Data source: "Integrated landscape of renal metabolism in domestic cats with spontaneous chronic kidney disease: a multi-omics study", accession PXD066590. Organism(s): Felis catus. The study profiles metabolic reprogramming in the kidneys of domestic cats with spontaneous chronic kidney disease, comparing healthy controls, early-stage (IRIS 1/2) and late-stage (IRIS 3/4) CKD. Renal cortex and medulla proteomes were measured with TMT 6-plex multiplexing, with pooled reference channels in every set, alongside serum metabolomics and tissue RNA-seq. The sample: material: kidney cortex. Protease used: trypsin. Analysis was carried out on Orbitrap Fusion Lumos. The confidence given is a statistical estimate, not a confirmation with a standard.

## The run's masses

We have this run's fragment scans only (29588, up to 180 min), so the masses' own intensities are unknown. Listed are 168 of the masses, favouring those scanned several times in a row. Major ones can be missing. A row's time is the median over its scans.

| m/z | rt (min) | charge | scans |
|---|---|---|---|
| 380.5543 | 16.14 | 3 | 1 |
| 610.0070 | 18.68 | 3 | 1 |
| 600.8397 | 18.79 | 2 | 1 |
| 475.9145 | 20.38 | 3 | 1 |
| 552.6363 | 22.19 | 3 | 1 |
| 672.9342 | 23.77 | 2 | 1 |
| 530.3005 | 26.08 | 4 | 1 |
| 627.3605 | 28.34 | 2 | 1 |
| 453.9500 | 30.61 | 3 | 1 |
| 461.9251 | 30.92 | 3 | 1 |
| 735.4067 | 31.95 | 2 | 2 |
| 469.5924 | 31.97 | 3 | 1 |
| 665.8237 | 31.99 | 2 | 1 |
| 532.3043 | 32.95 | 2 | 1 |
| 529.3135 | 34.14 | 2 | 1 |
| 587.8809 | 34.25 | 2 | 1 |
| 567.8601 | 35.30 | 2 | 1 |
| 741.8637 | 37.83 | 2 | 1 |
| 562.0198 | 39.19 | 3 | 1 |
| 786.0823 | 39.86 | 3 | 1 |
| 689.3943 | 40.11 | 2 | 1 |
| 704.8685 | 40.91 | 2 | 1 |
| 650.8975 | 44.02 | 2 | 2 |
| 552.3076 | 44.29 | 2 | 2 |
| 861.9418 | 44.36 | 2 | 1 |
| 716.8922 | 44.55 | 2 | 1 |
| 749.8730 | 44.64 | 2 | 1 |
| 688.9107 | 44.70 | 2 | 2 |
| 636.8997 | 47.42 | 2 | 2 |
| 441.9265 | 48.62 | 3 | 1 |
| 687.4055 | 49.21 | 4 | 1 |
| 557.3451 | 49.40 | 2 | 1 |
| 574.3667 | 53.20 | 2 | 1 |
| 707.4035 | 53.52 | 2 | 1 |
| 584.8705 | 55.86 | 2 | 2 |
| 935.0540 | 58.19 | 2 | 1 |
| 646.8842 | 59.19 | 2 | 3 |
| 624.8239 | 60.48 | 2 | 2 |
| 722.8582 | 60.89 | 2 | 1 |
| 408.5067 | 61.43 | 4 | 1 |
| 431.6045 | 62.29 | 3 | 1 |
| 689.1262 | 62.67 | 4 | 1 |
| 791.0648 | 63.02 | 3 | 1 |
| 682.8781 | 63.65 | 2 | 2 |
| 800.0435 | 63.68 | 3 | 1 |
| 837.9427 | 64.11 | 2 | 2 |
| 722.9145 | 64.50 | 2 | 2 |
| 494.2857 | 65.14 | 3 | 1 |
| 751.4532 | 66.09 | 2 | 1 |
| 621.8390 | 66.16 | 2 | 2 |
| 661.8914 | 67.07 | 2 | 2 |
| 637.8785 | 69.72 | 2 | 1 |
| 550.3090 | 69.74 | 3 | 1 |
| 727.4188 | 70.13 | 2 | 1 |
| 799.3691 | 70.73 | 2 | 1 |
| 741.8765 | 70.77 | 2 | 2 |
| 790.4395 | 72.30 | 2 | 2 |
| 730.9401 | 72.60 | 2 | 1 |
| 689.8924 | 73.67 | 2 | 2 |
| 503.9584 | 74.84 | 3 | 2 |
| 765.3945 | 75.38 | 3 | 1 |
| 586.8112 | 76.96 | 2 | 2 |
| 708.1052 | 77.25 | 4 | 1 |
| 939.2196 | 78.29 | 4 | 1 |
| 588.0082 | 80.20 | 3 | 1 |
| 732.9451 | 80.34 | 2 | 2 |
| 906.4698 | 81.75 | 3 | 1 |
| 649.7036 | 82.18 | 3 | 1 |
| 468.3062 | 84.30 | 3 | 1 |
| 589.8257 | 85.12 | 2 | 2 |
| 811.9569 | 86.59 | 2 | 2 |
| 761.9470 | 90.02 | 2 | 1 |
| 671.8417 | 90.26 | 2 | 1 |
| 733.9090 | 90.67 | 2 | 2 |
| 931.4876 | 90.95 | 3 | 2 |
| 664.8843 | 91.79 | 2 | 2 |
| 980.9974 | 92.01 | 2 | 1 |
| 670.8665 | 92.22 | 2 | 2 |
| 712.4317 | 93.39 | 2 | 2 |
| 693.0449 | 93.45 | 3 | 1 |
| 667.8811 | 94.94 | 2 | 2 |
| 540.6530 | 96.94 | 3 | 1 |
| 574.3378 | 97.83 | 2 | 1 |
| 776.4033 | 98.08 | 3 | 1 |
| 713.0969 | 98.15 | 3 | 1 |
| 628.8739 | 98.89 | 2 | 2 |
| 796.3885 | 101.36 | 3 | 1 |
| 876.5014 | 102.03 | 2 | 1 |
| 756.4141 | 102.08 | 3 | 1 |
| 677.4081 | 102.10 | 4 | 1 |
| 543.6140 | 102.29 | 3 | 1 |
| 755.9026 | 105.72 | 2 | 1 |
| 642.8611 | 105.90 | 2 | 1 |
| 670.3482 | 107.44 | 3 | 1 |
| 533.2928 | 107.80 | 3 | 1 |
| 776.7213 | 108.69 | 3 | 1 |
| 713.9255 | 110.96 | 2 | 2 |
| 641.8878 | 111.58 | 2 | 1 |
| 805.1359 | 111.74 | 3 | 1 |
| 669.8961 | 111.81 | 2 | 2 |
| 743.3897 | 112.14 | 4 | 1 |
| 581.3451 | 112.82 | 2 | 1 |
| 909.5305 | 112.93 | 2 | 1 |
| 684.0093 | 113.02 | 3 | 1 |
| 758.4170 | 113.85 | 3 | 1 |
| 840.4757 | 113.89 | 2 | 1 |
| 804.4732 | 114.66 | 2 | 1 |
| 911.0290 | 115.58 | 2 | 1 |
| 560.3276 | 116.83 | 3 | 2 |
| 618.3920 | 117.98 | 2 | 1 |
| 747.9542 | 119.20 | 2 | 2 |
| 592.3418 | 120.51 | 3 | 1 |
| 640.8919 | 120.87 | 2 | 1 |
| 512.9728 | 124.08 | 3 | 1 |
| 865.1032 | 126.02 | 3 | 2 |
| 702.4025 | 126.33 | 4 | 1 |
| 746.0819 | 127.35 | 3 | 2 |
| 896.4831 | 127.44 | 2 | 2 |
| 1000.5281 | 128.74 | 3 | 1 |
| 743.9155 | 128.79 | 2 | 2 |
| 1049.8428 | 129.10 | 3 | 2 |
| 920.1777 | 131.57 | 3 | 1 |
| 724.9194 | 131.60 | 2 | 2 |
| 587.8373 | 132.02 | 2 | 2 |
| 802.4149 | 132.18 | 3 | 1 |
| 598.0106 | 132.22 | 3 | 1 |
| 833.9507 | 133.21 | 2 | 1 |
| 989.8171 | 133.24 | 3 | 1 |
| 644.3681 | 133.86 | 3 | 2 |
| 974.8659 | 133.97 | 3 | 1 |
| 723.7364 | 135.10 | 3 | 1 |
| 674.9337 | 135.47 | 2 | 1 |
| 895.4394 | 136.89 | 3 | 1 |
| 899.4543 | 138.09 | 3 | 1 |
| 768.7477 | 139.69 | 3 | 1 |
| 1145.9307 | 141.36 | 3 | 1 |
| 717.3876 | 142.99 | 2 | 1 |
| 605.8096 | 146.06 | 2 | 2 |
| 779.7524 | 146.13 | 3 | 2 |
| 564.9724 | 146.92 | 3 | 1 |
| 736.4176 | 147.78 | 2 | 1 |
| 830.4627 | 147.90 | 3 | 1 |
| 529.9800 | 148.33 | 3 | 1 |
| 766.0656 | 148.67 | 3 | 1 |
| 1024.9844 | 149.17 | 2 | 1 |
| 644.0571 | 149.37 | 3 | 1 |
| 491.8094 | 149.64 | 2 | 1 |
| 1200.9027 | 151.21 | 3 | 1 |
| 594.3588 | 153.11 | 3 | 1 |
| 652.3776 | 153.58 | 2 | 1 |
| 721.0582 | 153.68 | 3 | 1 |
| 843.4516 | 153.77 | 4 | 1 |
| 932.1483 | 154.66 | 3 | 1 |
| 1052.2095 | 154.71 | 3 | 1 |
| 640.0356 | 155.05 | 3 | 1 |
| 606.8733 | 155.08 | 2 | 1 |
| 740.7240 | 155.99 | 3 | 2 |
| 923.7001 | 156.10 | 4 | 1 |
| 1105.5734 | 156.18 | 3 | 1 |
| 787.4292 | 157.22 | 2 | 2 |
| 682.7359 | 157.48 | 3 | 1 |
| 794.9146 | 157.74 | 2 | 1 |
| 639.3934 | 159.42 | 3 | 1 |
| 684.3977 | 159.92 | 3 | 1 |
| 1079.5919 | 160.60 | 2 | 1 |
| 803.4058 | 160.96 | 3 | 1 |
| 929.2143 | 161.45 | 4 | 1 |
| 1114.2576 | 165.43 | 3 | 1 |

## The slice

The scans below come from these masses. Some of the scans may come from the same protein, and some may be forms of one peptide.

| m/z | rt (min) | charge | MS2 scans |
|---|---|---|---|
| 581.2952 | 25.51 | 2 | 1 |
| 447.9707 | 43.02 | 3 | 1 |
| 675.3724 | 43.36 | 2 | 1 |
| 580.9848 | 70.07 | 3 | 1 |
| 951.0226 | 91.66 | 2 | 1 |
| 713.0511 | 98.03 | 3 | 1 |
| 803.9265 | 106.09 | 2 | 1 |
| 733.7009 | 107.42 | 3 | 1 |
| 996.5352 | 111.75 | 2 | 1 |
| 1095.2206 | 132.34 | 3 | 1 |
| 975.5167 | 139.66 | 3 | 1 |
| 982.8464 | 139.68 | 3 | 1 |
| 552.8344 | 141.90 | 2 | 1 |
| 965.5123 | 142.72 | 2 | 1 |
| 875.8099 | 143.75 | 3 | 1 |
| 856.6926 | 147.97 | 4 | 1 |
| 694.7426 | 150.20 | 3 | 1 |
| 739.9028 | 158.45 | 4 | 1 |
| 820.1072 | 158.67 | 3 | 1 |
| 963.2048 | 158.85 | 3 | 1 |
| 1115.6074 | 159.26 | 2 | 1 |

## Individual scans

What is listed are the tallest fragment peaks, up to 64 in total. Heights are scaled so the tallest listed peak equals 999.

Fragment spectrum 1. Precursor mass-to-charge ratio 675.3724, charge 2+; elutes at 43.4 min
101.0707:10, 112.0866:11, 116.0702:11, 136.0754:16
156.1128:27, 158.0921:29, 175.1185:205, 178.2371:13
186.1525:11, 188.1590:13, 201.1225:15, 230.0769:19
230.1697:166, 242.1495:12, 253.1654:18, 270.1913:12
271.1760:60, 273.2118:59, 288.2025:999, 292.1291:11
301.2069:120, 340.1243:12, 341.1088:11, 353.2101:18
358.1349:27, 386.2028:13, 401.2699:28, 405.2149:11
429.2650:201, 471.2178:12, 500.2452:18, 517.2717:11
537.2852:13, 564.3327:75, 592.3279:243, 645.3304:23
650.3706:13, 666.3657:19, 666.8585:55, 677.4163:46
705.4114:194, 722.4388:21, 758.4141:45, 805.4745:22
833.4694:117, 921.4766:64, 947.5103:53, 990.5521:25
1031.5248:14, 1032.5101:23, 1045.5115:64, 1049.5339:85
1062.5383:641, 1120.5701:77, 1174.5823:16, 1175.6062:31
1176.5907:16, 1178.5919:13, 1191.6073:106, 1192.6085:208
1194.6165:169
Candidate peptides:
#1 [+229.1629]-AQYLQNDIR (prob. 99%)
Marked peaks: 288.2025 [y2], 1062.5383 [b7], 592.3279 [b3], 175.1185 [y1], 429.2650 [b2], 705.4114 [b4], 230.1697 [intact tag], 301.2069 [b1], 833.4694 [b5], 1049.5339 [y8], 564.3327 [a3], 921.4766 [y7], 1045.5115 [b7-NH3], 271.1760 [y2-NH3], 273.2118 [a1], 666.8585 [prec-NH3++], 947.5103 [b6], 677.4163 [a4], 758.4141 [y6], 158.0921 [y1-NH3], 401.2699 [a2], 358.1349 [internal QND], 645.3304 [y5], 1032.5101 [y8-NH3], 805.4745 [a5], 230.0769 [internal ND], 666.3657 [prec-H2O++], 500.2452 [y4-NH3], 136.0754 [Imm-Y], 1031.5248 [y8-H2O], 386.2028 [y3-NH3], 471.2178 [internal LQND], 242.1495 [internal LQ], 270.1913 [y2-H2O], 517.2717 [y4], 112.0866 [Imm-R-NH3], 292.1291 [internal QY], 405.2149 [internal QYL], 101.0707 [Imm-Q]

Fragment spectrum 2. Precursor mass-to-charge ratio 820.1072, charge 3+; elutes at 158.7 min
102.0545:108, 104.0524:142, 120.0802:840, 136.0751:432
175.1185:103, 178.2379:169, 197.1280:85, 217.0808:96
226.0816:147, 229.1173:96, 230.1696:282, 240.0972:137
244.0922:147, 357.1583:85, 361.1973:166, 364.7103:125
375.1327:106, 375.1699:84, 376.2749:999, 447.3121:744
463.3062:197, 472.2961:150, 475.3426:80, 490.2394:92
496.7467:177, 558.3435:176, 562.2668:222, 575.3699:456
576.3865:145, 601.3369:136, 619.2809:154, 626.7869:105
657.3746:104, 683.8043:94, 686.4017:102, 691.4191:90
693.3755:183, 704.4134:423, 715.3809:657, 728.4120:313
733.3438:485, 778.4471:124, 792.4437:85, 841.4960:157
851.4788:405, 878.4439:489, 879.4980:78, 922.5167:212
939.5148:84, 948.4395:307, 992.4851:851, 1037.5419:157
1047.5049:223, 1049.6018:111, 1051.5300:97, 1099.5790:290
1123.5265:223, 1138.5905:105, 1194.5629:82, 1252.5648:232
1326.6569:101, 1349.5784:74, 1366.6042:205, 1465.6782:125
Candidate peptides:
#1 [+229.1629]-IDAQAIEEFYGLTSDISK[+229.1629] (prob. 99%)
Marked peaks: 376.2749 [y1], 120.0802 [Imm-F], 136.0751 [Imm-Y], 728.4120 [b5], 1099.5790 [b8], 230.1696 [intact tag], 463.3062 [y2], 841.4960 [b6], 576.3865 [y3], 778.4471 [y5], 1049.6018 [y8], 102.0545 [Imm-E], 657.3746 [b4], 691.4191 [y4], 879.4980 [y6]

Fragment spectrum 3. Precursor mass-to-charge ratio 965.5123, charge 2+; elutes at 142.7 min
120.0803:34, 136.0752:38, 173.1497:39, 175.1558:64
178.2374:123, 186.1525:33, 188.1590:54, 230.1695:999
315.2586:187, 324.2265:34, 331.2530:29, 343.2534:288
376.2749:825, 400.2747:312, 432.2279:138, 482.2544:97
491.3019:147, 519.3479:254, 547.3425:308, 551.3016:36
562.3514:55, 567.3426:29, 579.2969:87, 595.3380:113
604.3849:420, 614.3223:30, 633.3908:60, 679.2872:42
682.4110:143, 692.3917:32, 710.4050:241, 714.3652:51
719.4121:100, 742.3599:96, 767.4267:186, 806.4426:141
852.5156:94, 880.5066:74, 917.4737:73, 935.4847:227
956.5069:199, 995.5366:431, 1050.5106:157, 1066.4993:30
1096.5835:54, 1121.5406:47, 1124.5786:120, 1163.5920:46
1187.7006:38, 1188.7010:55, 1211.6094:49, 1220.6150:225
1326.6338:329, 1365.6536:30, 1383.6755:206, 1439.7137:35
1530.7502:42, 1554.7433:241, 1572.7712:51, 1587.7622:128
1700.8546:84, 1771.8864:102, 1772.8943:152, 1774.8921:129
Candidate peptides:
#1 [+229.1629]-LGFYGLDESDLDK[+229.1629] (prob. 99%)
Marked peaks: 230.1695 [intact tag], 376.2749 [y1], 995.5366 [b7], 604.3849 [y3], 1326.6338 [b10], 400.2747 [b2], 547.3425 [b3], 343.2534 [b1], 519.3479 [a3], 1554.7433 [b12], 710.4050 [b4], 935.4847 [y6], 1220.6150 [y9], 1383.6755 [y10], 956.5069 [prec-H2O++], 315.2586 [a1], 767.4267 [b5], 1050.5106 [y7], 491.3019 [y2], 682.4110 [a4], 806.4426 [y5], 1587.7622 [y12], 1124.5786 [b8], 719.4121 [y4], 852.5156 [a6], 880.5066 [b6], 917.4737 [y6-H2O], 1096.5835 [a8], 1211.6094 [b9], 1163.5920 [y8], 1530.7502 [y11], 136.0752 [Imm-Y], 1439.7137 [b11], 120.0803 [Imm-F], 692.3917 [b4-H2O]

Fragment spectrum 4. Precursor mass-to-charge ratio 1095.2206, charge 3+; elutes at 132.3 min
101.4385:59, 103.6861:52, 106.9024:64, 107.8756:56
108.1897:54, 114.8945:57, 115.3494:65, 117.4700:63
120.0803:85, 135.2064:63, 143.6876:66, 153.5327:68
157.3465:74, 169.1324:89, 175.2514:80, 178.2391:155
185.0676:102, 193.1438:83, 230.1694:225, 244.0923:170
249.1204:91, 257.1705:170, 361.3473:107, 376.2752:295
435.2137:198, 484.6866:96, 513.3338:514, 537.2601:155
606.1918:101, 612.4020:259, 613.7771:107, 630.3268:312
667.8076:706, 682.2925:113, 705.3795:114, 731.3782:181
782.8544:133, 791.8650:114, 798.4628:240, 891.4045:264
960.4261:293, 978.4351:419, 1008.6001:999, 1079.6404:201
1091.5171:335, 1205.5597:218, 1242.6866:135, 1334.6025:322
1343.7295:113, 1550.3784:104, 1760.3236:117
Candidate peptides:
#1 [+229.1629]-VEGDTC[+57.0215]SLNEFTITGSTYAPIGEVHK[+229.1629] (prob. 99%)
Marked peaks: 1008.6001 [y7], 513.3338 [y2], 978.4351 [b7], 1091.5171 [b8], 1334.6025 [b10], 630.3268 [b4], 376.2752 [y1], 960.4261 [b7-H2O], 891.4045 [b6], 612.4020 [y3], 798.4628 [y5], 230.1694 [intact tag], 1205.5597 [b9], 1079.6404 [y8], 731.3782 [b5], 244.0923 [internal NE], 257.1705 [y2++], 1242.6866 [y9], 1343.7295 [y10], 249.1204 [internal FT], 120.0803 [Imm-F]

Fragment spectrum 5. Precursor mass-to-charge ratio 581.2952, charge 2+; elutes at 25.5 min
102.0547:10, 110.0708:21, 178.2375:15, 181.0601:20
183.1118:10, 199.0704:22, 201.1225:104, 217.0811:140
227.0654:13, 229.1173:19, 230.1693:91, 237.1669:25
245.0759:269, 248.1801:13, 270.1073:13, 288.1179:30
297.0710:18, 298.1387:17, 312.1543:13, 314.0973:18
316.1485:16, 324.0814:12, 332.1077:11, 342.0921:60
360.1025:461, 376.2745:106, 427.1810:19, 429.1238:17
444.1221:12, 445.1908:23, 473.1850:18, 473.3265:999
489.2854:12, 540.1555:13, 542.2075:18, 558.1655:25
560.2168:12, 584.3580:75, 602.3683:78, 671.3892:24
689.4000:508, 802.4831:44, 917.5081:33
Candidate peptides:
#1 DEDISEPK[+229.1629] (prob. 99%)
Marked peaks: 473.3265 [y2], 689.4000 [y4], 360.1025 [b3], 245.0759 [b2], 217.0811 [a2], 376.2745 [y1], 201.1225 [internal IS], 230.1693 [intact tag], 602.3683 [y3], 584.3580 [y3-H2O], 342.0921 [b3-H2O], 802.4831 [y5], 917.5081 [y6], 671.3892 [y4-H2O], 445.1908 [a4], 229.1173 [internal DI], 542.2075 [b5-H2O], 473.1850 [b4], 298.1387 [internal DIS-H2O], 316.1485 [internal DIS], 227.0654 [b2-H2O], 560.2168 [b5], 332.1077 [a3], 183.1118 [internal IS-H2O], 102.0547 [Imm-E]

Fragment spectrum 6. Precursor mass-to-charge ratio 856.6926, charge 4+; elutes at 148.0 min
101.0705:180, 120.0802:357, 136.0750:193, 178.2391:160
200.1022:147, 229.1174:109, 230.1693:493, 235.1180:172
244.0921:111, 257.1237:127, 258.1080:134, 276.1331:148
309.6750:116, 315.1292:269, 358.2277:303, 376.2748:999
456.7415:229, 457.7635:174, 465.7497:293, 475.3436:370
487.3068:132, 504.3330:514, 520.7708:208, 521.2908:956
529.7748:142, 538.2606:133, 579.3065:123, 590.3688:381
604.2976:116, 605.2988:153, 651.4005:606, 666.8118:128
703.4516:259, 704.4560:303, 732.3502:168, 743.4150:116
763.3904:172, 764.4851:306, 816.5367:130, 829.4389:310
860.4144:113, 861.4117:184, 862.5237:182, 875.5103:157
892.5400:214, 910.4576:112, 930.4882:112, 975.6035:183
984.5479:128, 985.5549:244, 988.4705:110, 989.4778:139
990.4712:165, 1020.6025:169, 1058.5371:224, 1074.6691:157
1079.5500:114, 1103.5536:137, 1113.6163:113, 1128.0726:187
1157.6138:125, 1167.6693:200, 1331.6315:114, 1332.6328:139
Candidate peptides:
#1 [+229.1629]-QYPPNTQVEVQNDGAESAVFQQLFQK[+229.1629] (prob. 99%)
Marked peaks: 376.2748 [y1], 521.2908 [b2], 651.4005 [y3], 504.3330 [y2], 230.1693 [intact tag], 120.0802 [Imm-F], 829.4389 [b5], 764.4851 [y4], 358.2277 [b1], 1058.5371 [b7], 892.5400 [y5], 1167.6693 [y7], 136.0750 [Imm-Y], 101.0705 [Imm-Q], 1020.6025 [y6], 875.5103 [y5-NH3], 276.1331 [internal FQ], 258.1080 [internal GAE], 538.2606 [internal PPNTQ], 487.3068 [y2-NH3], 257.1237 [internal QQ], 1157.6138 [b8], 930.4882 [b6], 244.0921 [internal DGA], 229.1174 [internal VE]
Likely co-fragmented peptide: [+229.1629]-DQMQQQLNDYEQLLDVK[+229.1629] (3+, m/z 856.11): 475.3436 [y2], 590.3688 [y3], 604.2976 [b3], 703.4516 [y4], 732.3502 [b4], 816.5367 [y5], 860.4144 [b5], 988.4705 [b6]

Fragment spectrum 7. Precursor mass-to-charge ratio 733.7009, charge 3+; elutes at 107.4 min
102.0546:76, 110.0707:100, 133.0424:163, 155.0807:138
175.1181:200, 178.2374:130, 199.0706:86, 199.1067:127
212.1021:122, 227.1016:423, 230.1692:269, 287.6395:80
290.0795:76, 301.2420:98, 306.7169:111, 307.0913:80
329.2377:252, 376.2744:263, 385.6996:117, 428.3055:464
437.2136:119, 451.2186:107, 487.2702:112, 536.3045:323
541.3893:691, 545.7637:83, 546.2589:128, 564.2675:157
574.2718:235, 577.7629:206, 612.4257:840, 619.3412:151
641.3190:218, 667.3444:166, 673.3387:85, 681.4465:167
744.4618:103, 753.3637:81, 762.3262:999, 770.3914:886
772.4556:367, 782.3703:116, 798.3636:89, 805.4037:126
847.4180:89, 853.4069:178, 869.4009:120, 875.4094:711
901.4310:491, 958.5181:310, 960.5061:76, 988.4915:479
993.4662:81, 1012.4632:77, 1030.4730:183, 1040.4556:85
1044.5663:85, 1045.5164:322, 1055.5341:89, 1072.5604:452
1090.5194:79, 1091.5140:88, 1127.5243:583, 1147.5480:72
Candidate peptides:
#1 [+229.1629]-VVIAC[+57.0215]EGNPEMPVHFDR (prob. 99%)
Marked peaks: 770.3914 [y6], 612.4257 [b4], 541.3893 [b3], 1127.5243 [y9], 901.4310 [y7], 428.3055 [b2], 1072.5604 [b8], 227.1016 [internal PE], 772.4556 [b5], 958.5181 [b7], 230.1692 [intact tag], 329.2377 [b1], 574.2718 [y4], 175.1181 [y1], 1030.4730 [y8], 133.0424 [Imm-C(cam)], 564.2675 [y9++], 199.1067 [internal PE-CO], 212.1021 [internal NP], 437.2136 [y3], 385.6996 [y6++], 451.2186 [y7++], 744.4618 [a5], 110.0707 [Imm-H], 301.2420 [a1], 1055.5341 [b8-NH3], 1044.5663 [a8], 673.3387 [y5], 753.3637 [y6-NH3], 287.6395 [y4++], 1012.4632 [y8-H2O], 102.0546 [Imm-E], 290.0795 [internal C[+57.0215]E]
Likely co-fragmented peptide: [+229.1629]-EQC[+57.0215]DLLGPGMADM[+15.9949]C[+57.0215]K[+229.1629] (3+, m/z 733.68): 376.2744 [y1], 487.2702 [b2], 536.3045 [y2], 762.3262 [b4], 798.3636 [y4], 869.4009 [y5], 875.4094 [b5], 988.4915 [b6], 1045.5164 [b7]

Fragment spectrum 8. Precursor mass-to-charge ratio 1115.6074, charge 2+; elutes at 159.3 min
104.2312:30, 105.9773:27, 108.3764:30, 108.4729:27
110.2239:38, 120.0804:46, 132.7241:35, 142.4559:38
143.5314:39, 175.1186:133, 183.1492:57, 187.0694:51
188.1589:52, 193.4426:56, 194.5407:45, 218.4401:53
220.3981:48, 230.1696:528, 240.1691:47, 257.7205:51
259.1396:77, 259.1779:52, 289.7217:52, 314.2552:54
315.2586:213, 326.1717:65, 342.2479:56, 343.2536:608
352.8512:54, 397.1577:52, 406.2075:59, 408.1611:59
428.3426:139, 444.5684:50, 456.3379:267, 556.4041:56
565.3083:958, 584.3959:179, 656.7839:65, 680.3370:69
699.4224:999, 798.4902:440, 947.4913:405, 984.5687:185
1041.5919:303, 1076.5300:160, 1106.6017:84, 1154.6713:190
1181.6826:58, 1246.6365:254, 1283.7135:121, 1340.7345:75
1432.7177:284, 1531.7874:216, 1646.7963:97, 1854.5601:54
Candidate peptides:
#1 [+229.1629]-LIQDVWGIEGPIDAAFTR (prob. 99%)
Marked peaks: 699.4224 [b4], 565.3083 [y5], 343.2536 [b1], 230.1696 [intact tag], 798.4902 [b5], 947.4913 [y9], 1041.5919 [b7], 1432.7177 [y13], 456.3379 [b2], 1246.6365 [y12], 1531.7874 [y14], 315.2586 [a1], 1154.6713 [b8], 984.5687 [b6], 584.3959 [b3], 1076.5300 [y10], 428.3426 [a2], 175.1186 [y1], 1283.7135 [b9], 1106.6017 [prec-H2O++], 259.1396 [y2-NH3], 1340.7345 [b10], 680.3370 [y6], 326.1717 [internal PID], 406.2075 [y3-NH3], 556.4041 [a3], 187.0694 [internal EG], 120.0804 [Imm-F]

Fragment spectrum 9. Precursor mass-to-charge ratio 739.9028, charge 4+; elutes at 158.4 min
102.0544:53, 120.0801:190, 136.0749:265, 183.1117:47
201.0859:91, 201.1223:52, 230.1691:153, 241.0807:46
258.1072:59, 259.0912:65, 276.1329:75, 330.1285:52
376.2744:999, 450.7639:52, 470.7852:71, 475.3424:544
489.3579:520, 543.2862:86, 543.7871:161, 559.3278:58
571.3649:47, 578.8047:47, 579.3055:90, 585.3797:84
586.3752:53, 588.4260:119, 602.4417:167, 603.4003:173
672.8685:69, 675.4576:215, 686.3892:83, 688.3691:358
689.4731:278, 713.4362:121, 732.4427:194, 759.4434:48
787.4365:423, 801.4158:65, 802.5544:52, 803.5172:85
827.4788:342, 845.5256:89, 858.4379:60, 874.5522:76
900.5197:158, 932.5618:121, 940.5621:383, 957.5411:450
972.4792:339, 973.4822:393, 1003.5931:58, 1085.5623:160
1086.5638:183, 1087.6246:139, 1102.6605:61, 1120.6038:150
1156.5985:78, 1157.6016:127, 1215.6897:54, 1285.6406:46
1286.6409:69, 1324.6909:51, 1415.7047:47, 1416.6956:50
Candidate peptides:
#1 [+229.1629]-TVEEVLGYFGVNESTGLSLEQVK[+229.1629] (prob. 99%)
Marked peaks: 376.2744 [y1], 475.3424 [y2], 957.5411 [b7], 787.4365 [b5], 688.3691 [b4], 136.0749 [Imm-Y], 732.4427 [y4], 120.0801 [Imm-F], 603.4003 [y3], 900.5197 [b6], 230.1691 [intact tag], 1120.6038 [b8], 932.5618 [y6], 845.5256 [y5], 259.0912 [internal EE], 1102.6605 [y8], 258.1072 [internal EQ], 559.3278 [b3], 586.3752 [y3-NH3], 102.0544 [Imm-E], 201.1223 [internal LS], 1324.6909 [b10], 759.4434 [a5], 183.1117 [internal LS-H2O], 241.0807 [internal EE-H2O]

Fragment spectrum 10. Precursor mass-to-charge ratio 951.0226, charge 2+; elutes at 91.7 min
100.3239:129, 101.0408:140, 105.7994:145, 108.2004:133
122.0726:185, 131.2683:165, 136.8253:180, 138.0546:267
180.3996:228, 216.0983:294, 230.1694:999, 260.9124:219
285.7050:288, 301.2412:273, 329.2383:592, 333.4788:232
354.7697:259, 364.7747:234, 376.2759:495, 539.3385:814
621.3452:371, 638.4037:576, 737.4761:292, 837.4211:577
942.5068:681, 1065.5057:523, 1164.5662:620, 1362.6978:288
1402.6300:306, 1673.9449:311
Candidate peptides:
#1 [+229.1629]-VYETDNNVVVYK[+229.1629] (prob. 99%)
Marked peaks: 230.1694 [intact tag], 539.3385 [y2], 942.5068 [prec-NH3++], 1164.5662 [b8], 329.2383 [b1], 837.4211 [b5], 638.4037 [y3], 1065.5057 [b7], 376.2759 [y1], 621.3452 [b3], 737.4761 [y4], 1362.6978 [b10], 301.2412 [a1]

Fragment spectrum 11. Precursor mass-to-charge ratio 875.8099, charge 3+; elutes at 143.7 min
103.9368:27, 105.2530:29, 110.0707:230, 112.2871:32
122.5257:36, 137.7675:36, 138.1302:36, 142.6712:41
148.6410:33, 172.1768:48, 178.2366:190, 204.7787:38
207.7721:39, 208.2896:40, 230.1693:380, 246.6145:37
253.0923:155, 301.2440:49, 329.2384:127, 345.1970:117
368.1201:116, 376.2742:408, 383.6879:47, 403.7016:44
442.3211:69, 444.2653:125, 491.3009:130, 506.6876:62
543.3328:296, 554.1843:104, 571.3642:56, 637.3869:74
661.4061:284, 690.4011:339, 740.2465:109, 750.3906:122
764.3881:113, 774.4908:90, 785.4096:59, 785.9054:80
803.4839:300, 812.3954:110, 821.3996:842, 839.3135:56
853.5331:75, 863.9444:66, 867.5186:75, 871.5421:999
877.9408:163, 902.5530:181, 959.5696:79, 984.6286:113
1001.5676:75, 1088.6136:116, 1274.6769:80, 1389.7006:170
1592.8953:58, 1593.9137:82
Candidate peptides:
#1 [+229.1629]-DVVFIVGEGEDHDIPIGIDK[+229.1629] (prob. 99%)
Marked peaks: 871.5421 [y6], 821.3996 [b13++], 376.2742 [y1], 230.1693 [intact tag], 690.4011 [b4], 803.4839 [b5], 543.3328 [b3], 661.4061 [y4], 110.0707 [Imm-H], 902.5530 [b6], 1389.7006 [b11], 877.9408 [b14++], 253.0923 [internal DH], 491.3009 [y2], 444.2653 [b2], 345.1970 [b1], 368.1201 [internal DHD], 1088.6136 [b8], 984.6286 [y7], 812.3954 [b13-H2O++], 774.4908 [y5], 1274.6769 [b10], 959.5696 [b7], 853.5331 [y6-H2O]

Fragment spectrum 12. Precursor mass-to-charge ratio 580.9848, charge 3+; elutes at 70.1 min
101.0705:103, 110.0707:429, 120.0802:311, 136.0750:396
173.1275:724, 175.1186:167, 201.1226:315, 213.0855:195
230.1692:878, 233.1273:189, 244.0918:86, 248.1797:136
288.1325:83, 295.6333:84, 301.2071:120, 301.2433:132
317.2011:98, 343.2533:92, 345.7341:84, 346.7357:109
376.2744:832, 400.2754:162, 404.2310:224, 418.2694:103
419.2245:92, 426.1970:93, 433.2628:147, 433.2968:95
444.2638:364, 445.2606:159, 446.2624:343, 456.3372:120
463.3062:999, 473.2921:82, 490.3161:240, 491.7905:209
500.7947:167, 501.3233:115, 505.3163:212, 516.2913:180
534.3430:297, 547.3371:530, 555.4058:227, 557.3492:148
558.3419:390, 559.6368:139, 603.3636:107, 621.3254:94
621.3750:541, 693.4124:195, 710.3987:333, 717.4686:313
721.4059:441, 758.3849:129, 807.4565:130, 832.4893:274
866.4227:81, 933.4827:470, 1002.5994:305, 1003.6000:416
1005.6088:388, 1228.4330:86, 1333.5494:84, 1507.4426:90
Candidate peptides:
#1 [+229.1629]-AVTGYPDPYGGGK[+229.1629] at M+1 (prob. 99%)
Marked peaks: 230.1692 [intact tag], 376.2744 [y1], 547.3371 [y4], 933.4827 [b7], 721.4059 [b5], 136.0750 [Imm-Y], 558.3419 [b4], 710.3987 [y5], 490.3161 [y3], 404.2310 [y6++], 693.4124 [a5], 400.2754 [b2], 807.4565 [y6], 301.2071 [b1], 501.3233 [b3], 433.2968 [y2], 473.2921 [y3-NH3]

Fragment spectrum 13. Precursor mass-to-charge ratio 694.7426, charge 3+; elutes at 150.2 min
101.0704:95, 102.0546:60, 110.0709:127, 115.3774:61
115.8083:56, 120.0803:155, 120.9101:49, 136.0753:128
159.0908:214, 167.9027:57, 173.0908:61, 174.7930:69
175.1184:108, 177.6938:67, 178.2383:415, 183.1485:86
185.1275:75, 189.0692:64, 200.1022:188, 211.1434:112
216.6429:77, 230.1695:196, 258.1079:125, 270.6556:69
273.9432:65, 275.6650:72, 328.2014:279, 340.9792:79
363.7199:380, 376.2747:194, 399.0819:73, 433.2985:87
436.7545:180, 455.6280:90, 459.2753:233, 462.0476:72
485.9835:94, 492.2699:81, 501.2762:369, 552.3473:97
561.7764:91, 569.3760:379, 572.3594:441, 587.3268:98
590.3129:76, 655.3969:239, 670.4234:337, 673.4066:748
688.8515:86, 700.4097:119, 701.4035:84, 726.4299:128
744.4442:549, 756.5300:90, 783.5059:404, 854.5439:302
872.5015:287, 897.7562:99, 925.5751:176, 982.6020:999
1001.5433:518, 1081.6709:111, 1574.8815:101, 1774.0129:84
Candidate peptides:
#1 [+229.1629]-AGTLTAQEVGAALTPLLAR (prob. 99%)
Marked peaks: 982.6020 [y10], 673.4066 [b5], 744.4442 [b6], 1001.5433 [b8], 572.3594 [b4], 783.5059 [y7], 569.3760 [y5], 670.4234 [y6], 854.5439 [y8], 872.5015 [b7], 655.3969 [b5-H2O], 459.2753 [b3], 230.1695 [intact tag], 200.1022 [internal AQ], 925.5751 [y9], 726.4299 [b6-H2O], 258.1079 [internal QE], 211.1434 [internal PL], 1081.6709 [y11], 175.1184 [y1], 552.3473 [y5-NH3], 101.0704 [Imm-Q], 183.1485 [internal PL-CO], 185.1275 [internal AL], 173.0908 [internal TA], 102.0546 [Imm-E]

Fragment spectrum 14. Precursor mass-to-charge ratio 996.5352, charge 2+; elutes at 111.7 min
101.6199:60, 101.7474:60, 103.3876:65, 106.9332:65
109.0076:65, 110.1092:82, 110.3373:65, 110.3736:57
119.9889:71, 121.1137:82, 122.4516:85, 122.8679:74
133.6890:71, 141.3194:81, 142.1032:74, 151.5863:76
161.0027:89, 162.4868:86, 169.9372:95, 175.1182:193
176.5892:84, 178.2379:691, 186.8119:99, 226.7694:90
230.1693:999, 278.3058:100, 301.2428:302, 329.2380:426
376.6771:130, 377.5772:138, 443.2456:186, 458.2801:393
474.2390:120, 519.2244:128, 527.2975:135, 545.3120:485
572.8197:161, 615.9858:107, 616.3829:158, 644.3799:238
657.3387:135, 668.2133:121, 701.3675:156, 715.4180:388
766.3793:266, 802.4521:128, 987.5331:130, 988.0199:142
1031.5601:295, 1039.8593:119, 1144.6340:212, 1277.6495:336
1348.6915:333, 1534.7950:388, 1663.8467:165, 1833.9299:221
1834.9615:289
Candidate peptides:
#1 [+229.1629]-VESVASTQLFQVQGNR (prob. 99%)
Marked peaks: 230.1693 [intact tag], 545.3120 [b3], 329.2380 [b1], 458.2801 [b2], 715.4180 [b5], 1534.7950 [y14], 1277.6495 [y11], 1348.6915 [y12], 301.2428 [a1], 1031.5601 [b8], 644.3799 [b4], 1144.6340 [b9], 175.1182 [y1], 1663.8467 [y15], 616.3829 [a4], 701.3675 [y6], 988.0199 [prec-NH3++], 527.2975 [b3-H2O], 987.5331 [prec-H2O++], 802.4521 [b6], 474.2390 [y4]

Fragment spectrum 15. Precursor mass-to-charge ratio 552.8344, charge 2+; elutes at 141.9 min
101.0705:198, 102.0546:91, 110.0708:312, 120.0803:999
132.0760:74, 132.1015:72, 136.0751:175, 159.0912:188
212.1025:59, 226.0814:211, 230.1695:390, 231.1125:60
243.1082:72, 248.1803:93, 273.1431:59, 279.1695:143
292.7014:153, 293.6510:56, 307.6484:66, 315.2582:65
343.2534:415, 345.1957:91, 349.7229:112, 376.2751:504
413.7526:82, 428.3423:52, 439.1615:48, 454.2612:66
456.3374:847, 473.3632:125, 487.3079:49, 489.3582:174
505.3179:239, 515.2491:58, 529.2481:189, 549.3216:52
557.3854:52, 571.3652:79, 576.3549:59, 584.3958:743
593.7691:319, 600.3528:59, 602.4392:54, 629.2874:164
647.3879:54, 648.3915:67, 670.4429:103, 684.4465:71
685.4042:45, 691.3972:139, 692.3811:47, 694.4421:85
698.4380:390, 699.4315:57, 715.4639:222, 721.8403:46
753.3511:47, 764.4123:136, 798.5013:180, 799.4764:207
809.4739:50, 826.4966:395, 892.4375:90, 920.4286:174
Candidate peptides:
#1 [+229.1629]-LIQNQFI (prob. 98%)
Marked peaks: 120.0803 [Imm-F], 456.3374 [b2], 584.3958 [b3], 343.2534 [b1], 826.4966 [b5], 230.1695 [intact tag], 698.4380 [b4], 101.0705 [Imm-Q], 798.5013 [a5], 279.1695 [y2], 670.4429 [a4], 132.1015 [y1], 315.2582 [a1], 428.3423 [a2], 809.4739 [b5-NH3]

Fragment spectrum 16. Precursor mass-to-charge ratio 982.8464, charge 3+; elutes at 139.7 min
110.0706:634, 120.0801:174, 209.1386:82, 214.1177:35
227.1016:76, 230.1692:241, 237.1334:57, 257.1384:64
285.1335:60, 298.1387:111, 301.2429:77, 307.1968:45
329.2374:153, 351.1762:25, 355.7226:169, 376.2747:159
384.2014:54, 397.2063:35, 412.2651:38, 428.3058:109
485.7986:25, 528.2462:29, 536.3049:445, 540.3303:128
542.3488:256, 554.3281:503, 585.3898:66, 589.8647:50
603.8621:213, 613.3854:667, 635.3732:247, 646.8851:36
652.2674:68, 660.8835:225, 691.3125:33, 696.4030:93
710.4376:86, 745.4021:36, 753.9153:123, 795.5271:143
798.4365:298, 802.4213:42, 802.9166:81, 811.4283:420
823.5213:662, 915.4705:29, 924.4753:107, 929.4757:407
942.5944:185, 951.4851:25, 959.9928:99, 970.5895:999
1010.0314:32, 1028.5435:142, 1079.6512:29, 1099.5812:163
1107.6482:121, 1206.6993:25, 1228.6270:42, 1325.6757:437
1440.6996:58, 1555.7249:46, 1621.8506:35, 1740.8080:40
Candidate peptides:
#1 [+229.1629]-VVNAPIFHVNADDPEAVMYVC[+57.0215]K[+229.1629] (prob. 99%)
Marked peaks: 970.5895 [b7], 613.3854 [b4], 823.5213 [b6], 110.0706 [Imm-H], 554.3281 [b8++], 536.3049 [y2], 1325.6757 [y9], 811.4283 [b13++], 929.4757 [y5], 798.4365 [y4], 542.3488 [b3], 635.3732 [y3], 230.1692 [intact tag], 660.8835 [b10++], 603.8621 [b9++], 942.5944 [a7], 120.0801 [Imm-F], 1099.5812 [y7], 376.2747 [y1], 329.2374 [b1], 795.5271 [a6], 1028.5435 [y6], 753.9153 [b12++], 1107.6482 [b8], 298.1387 [internal PEA], 428.3058 [b2], 924.4753 [b15++], 959.9928 [b16++], 696.4030 [b11++], 710.4376 [b5], 209.1386 [internal HV-CO], 802.9166 [b13-NH3++], 301.2429 [a1], 227.1016 [internal PE], 585.3898 [a4], 257.1384 [internal FH-CO], 285.1335 [internal FH], 1440.6996 [y10], 237.1334 [internal HV], 384.2014 [internal FHV], 1555.7249 [y11], 802.4213 [b13-H2O++], 1228.6270 [y8], 1740.8080 [y13], 745.4021 [b12-NH3++], 1621.8506 [b13], 397.2063 [internal PEAV], 214.1177 [internal VN], 691.3125 [internal PEAVMY], 915.4705 [b15-H2O++], 528.2462 [internal PEAVM], 1079.6512 [a8], 351.1762 [internal HVN], 951.4851 [b16-NH3++]

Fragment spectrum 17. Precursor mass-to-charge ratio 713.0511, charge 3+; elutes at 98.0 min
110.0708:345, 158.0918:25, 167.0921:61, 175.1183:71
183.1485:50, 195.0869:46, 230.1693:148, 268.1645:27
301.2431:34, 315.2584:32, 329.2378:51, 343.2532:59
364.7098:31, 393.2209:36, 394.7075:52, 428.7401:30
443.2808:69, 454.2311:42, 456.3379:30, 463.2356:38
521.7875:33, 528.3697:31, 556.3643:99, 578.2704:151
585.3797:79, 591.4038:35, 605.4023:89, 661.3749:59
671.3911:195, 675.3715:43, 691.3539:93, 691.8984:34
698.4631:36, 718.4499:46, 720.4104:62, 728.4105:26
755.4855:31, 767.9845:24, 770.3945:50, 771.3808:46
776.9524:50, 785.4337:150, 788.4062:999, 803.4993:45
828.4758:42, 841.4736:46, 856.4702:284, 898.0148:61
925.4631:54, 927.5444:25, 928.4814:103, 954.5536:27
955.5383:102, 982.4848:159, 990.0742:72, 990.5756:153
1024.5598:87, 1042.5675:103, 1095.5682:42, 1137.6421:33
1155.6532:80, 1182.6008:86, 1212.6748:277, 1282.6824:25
Candidate peptides:
#1 [+229.1629]-VNIN[+0.9840]GGAVSLGHPIGMSGAR (prob. 99%)
Marked peaks: 788.4062 [y8], 110.0708 [Imm-H], 856.4702 [b7], 1212.6748 [b11], 671.3911 [b4], 982.4848 [y10], 578.2704 [y6], 785.4337 [b6], 230.1693 [intact tag], 1042.5675 [b9], 955.5383 [b8], 556.3643 [b3], 691.3539 [y7], 1024.5598 [b9-H2O], 1182.6008 [y12], 1155.6532 [b10], 175.1183 [y1], 443.2808 [b2], 167.0921 [internal GH-CO], 925.4631 [y9], 394.7075 [y8++], 329.2378 [b1], 770.3945 [y8-H2O], 195.0869 [internal GH], 771.3808 [y8-NH3], 675.3715 [b12++], 828.4758 [a7], 454.2311 [y9-H2O++], 1095.5682 [y11], 463.2356 [y9++], 301.2431 [a1], 1137.6421 [b10-H2O], 528.3697 [a3], 268.1645 [internal PIG], 728.4105 [b5], 158.0918 [y1-NH3], 927.5444 [a8]

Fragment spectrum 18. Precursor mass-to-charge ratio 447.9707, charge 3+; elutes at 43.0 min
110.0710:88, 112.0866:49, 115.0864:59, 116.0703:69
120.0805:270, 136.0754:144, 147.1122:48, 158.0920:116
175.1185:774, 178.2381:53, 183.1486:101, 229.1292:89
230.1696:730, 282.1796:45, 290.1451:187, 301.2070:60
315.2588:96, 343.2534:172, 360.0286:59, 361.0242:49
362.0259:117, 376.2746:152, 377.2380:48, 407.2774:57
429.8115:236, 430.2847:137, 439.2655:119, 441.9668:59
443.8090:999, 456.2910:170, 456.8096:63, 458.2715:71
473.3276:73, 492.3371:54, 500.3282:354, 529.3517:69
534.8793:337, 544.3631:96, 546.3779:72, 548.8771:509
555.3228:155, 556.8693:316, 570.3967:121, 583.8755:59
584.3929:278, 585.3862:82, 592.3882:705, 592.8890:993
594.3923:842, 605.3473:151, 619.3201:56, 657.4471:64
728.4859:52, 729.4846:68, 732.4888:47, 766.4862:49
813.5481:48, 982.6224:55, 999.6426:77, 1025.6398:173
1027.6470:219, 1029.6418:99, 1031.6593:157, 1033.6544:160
Candidate peptides:
#1 [+229.1629]-LSVK[+229.1629]PLAR (prob. 99%)
Marked peaks: 443.8090 [b4++], 175.1185 [y1], 230.1696 [intact tag], 548.8771 [b6++], 500.3282 [y7++], 584.3929 [b7++], 343.2534 [b1], 456.2910 [y4], 430.2847 [b2], 439.2655 [y4-NH3], 158.0920 [y1-NH3], 544.3631 [internal SVK[+229.1629]], 315.2588 [a1], 229.1292 [y2-NH3], 999.6426 [y7], 529.3517 [b3], 456.8096 [y6++], 441.9668 [prec-H2O+++], 407.2774 [y5++], 982.6224 [y7-NH3], 492.3371 [b5++], 112.0866 [Imm-R-NH3], 813.5481 [y5], 282.1796 [internal PLA]

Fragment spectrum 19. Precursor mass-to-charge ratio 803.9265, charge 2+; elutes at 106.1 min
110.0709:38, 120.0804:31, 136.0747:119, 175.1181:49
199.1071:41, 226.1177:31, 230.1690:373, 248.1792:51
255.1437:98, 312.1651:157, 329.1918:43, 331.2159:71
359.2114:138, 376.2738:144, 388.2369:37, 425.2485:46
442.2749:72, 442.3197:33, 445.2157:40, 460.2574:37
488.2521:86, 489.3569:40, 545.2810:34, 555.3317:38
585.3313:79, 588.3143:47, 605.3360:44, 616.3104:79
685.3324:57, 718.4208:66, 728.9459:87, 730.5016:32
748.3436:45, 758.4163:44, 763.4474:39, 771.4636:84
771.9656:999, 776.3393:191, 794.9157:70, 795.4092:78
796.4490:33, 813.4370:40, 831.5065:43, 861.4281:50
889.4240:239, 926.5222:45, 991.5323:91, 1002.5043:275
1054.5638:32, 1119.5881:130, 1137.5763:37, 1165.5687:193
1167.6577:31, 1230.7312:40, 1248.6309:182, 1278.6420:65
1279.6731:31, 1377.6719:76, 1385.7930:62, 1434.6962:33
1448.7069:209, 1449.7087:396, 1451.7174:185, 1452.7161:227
Candidate peptides:
#1 [+229.1629]-EEQC[+57.0215]ILYLGPR (prob. 99%)
Marked peaks: 230.1690 [intact tag], 1002.5043 [b6], 889.4240 [b5], 1165.5687 [b7], 776.3393 [b4], 1248.6309 [y10], 312.1651 [y3-NH3], 359.2114 [b1], 1119.5881 [y9], 136.0747 [Imm-Y], 255.1437 [y2-NH3], 991.5323 [y8], 488.2521 [b2], 616.3104 [b3], 795.4092 [prec-NH3++], 442.2749 [y4], 331.2159 [a1], 794.9157 [prec-H2O++], 718.4208 [y6], 1278.6420 [b8], 861.4281 [a5], 175.1181 [y1], 588.3143 [a3], 425.2485 [y4-NH3], 748.3436 [a4], 605.3360 [y5], 329.1918 [y3], 831.5065 [y7], 460.2574 [a2], 1137.5763 [a7]

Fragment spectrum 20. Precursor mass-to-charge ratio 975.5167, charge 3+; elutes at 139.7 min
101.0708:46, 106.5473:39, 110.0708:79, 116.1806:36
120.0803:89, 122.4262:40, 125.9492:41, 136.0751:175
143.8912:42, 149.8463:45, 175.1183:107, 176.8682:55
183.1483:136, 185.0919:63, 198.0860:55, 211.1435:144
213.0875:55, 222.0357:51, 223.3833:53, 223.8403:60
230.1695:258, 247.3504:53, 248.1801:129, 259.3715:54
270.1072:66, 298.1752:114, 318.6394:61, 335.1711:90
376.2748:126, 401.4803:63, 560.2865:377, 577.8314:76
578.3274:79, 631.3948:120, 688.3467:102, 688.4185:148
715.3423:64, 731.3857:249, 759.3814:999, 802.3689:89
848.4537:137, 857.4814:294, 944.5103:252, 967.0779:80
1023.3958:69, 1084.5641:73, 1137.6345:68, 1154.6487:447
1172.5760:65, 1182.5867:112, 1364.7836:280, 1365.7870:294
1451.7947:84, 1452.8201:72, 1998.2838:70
Candidate peptides:
#1 [+229.1629]-NTN[+0.9840]AGAPPGTAYQSPLPLSPGSLSAVAR (prob. 60%)
#2 [+229.1629]-N[+0.9840]TNAGAPPGTAYQSPLPLSPGSLSAVAR (prob. 30%)
Too few site-determining ions to place the modification firmly.
Marked peaks (top candidate): 759.3814 [b6], 1154.6487 [y12], 560.2865 [b3], 1365.7870 [y14 iso1], 857.4814 [y9], 1364.7836 [y14], 230.1695 [intact tag], 944.5103 [y10], 731.3857 [a6], 136.0751 [Imm-Y], 211.1435 [internal PL], 183.1483 [internal PL-CO], 298.1752 [internal SPL], 1182.5867 [b11], 175.1183 [y1], 688.3467 [b5], 577.8314 [y12++], 185.0919 [internal SP], 101.0708 [Imm-Q]

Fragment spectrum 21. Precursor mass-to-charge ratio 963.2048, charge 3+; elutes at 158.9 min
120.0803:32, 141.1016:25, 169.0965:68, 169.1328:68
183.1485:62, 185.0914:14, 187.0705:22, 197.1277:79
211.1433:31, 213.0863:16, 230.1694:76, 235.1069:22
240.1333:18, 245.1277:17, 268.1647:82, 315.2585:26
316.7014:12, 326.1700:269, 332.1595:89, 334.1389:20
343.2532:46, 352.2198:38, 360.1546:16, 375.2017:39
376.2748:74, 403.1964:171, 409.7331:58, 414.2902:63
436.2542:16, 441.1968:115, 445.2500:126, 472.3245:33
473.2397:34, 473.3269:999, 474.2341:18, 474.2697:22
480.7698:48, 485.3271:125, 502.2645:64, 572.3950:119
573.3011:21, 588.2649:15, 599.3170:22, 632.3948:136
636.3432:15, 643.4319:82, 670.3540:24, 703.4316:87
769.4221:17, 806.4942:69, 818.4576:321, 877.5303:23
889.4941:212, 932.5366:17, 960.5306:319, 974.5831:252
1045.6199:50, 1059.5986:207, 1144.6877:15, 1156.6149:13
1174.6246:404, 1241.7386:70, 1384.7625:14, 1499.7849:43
Candidate peptides:
#1 [+229.1629]-IAAFADAAVDPIDFPVAPAYAVPK[+229.1629] (prob. 99%)
Marked peaks: 473.3269 [y2], 1174.6246 [b10], 818.4576 [b6], 960.5306 [b8], 326.1700 [internal DPI], 974.5831 [y7], 889.4941 [b7], 1059.5986 [b9], 403.1964 [internal APAY], 632.3948 [b4], 485.3271 [b3], 572.3950 [y3], 441.1968 [internal DPID], 332.1595 [internal PAY], 703.4316 [b5], 643.4319 [y4], 268.1647 [internal PVA], 197.1277 [internal PV], 230.1694 [intact tag], 376.2748 [y1], 1241.7386 [y10], 806.4942 [y5], 169.0965 [internal AP], 169.1328 [internal PV-CO], 502.2645 [internal PAYAV], 414.2902 [b2], 183.1485 [internal PI-CO], 1045.6199 [y8], 343.2532 [b1], 1499.7849 [b13], 473.2397 [internal PIDF], 120.0803 [Imm-F], 211.1433 [internal PI], 315.2585 [a1], 141.1016 [internal AP-CO], 877.5303 [y6], 187.0705 [internal AD], 235.1069 [internal AY], 599.3170 [internal PVAPAY], 334.1389 [internal FAD], 240.1333 [internal APA], 932.5366 [a8], 245.1277 [internal FP], 436.2542 [internal PVAPA], 213.0863 [internal DP], 360.1546 [internal DFP], 1144.6877 [y9], 185.0914 [internal DP-CO], 1384.7625 [b12], 1156.6149 [b10-H2O]

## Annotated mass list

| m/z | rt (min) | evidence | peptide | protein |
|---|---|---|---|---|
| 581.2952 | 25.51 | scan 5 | DEDISEPK[+229.1629] | GSTK1 |
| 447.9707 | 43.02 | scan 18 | [+229.1629]-LSVK[+229.1629]PLAR | ACAT1 |
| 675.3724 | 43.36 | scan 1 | [+229.1629]-AQYLQNDIR | GSTK1 |
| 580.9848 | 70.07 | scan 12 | [+229.1629]-AVTGYPDPYGGGK[+229.1629] at M+1 | EPPK1 |
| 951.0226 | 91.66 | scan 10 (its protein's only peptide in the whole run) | [+229.1629]-VYETDNNVVVYK[+229.1629] | PTS (rests on one peptide) |
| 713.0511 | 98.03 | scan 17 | [+229.1629]-VNIN[+0.9840]GGAVSLGHPIGMSGAR | ACAT1 |
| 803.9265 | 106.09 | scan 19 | [+229.1629]-EEQC[+57.0215]ILYLGPR | FKBP5 |
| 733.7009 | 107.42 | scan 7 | [+229.1629]-VVIAC[+57.0215]EGNPEMPVHFDR | RNASE4 |
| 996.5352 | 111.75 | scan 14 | [+229.1629]-VESVASTQLFQVQGNR | VIL1 |
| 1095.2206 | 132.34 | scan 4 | [+229.1629]-VEGDTC[+57.0215]SLNEFTITGSTYAPIGEVHK[+229.1629] | ATP2A2 |
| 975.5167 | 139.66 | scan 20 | [+229.1629]-NTN[+0.9840]AGAPPGTAYQSPLPLSPGSLSAVAR (site uncertain) | OGDH |
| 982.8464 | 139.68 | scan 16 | [+229.1629]-VVNAPIFHVNADDPEAVMYVC[+57.0215]K[+229.1629] | OGDH |
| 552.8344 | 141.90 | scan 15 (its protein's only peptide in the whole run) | [+229.1629]-LIQNQFI | THNSL1 (rests on one peptide) |
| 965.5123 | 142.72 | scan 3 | [+229.1629]-LGFYGLDESDLDK[+229.1629] | OGDH |
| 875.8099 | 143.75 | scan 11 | [+229.1629]-DVVFIVGEGEDHDIPIGIDK[+229.1629] | FKBP5 |
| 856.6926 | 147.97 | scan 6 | [+229.1629]-QYPPNTQVEVQNDGAESAVFQQLFQK[+229.1629] | VIL1 |
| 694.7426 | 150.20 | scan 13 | [+229.1629]-AGTLTAQEVGAALTPLLAR | EPPK1 |
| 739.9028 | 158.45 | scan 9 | [+229.1629]-TVEEVLGYFGVNESTGLSLEQVK[+229.1629] | ATP2A2 |
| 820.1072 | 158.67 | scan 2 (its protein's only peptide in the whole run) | [+229.1629]-IDAQAIEEFYGLTSDISK[+229.1629] | USP46 (rests on one peptide) |
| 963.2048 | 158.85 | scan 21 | [+229.1629]-IAAFADAAVDPIDFPVAPAYAVPK[+229.1629] | ACAT1 |
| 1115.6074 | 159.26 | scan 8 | [+229.1629]-LIQDVWGIEGPIDAAFTR | VTN |

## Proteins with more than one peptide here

- Scans 1 and 5: 2 peptides of DSBA-like thioredoxin domain-containing protein (GSTK1, A0ABI7Y9V5). These scans cover residues 63-71 and 129-136 of its 437 residues.
- Scans 3, 16 and 20: 3 peptides of 2-oxoglutarate dehydrogenase complex component E1 (OGDH, A0ABI7XT75). These scans cover residues 93-120, 183-195 and 478-499 of its 1034 residues.
- Scans 4 and 9: 2 peptides of Sarcoplasmic/endoplasmic reticulum calcium ATPase 2 (ATP2A2, Q00779). These scans cover residues 8-30 and 372-397 of its 997 residues.
- Scans 6 and 14: 2 peptides of Villin-1 (VIL1, A0ABI7YPH3). These scans cover residues 323-348 and 509-524 of its 827 residues.
- Scans 11 and 19: 2 peptides of peptidylprolyl isomerase (FKBP5, A0ABI7ZQD1). These scans cover residues 185-204 and 212-222 of its 457 residues.
- Scans 12 and 13: 2 peptides of Epiplakin 1 (EPPK1, A0ABI7VST6). These scans cover residues 121-133 and 2481-2499 of its 5019 residues.
- Scans 17, 18 and 21: 3 peptides of Acetyl-CoA acetyltransferase, mitochondrial (ACAT1, A0ABI7XE45). These scans cover residues 304-335 and 374-393 of its 427 residues.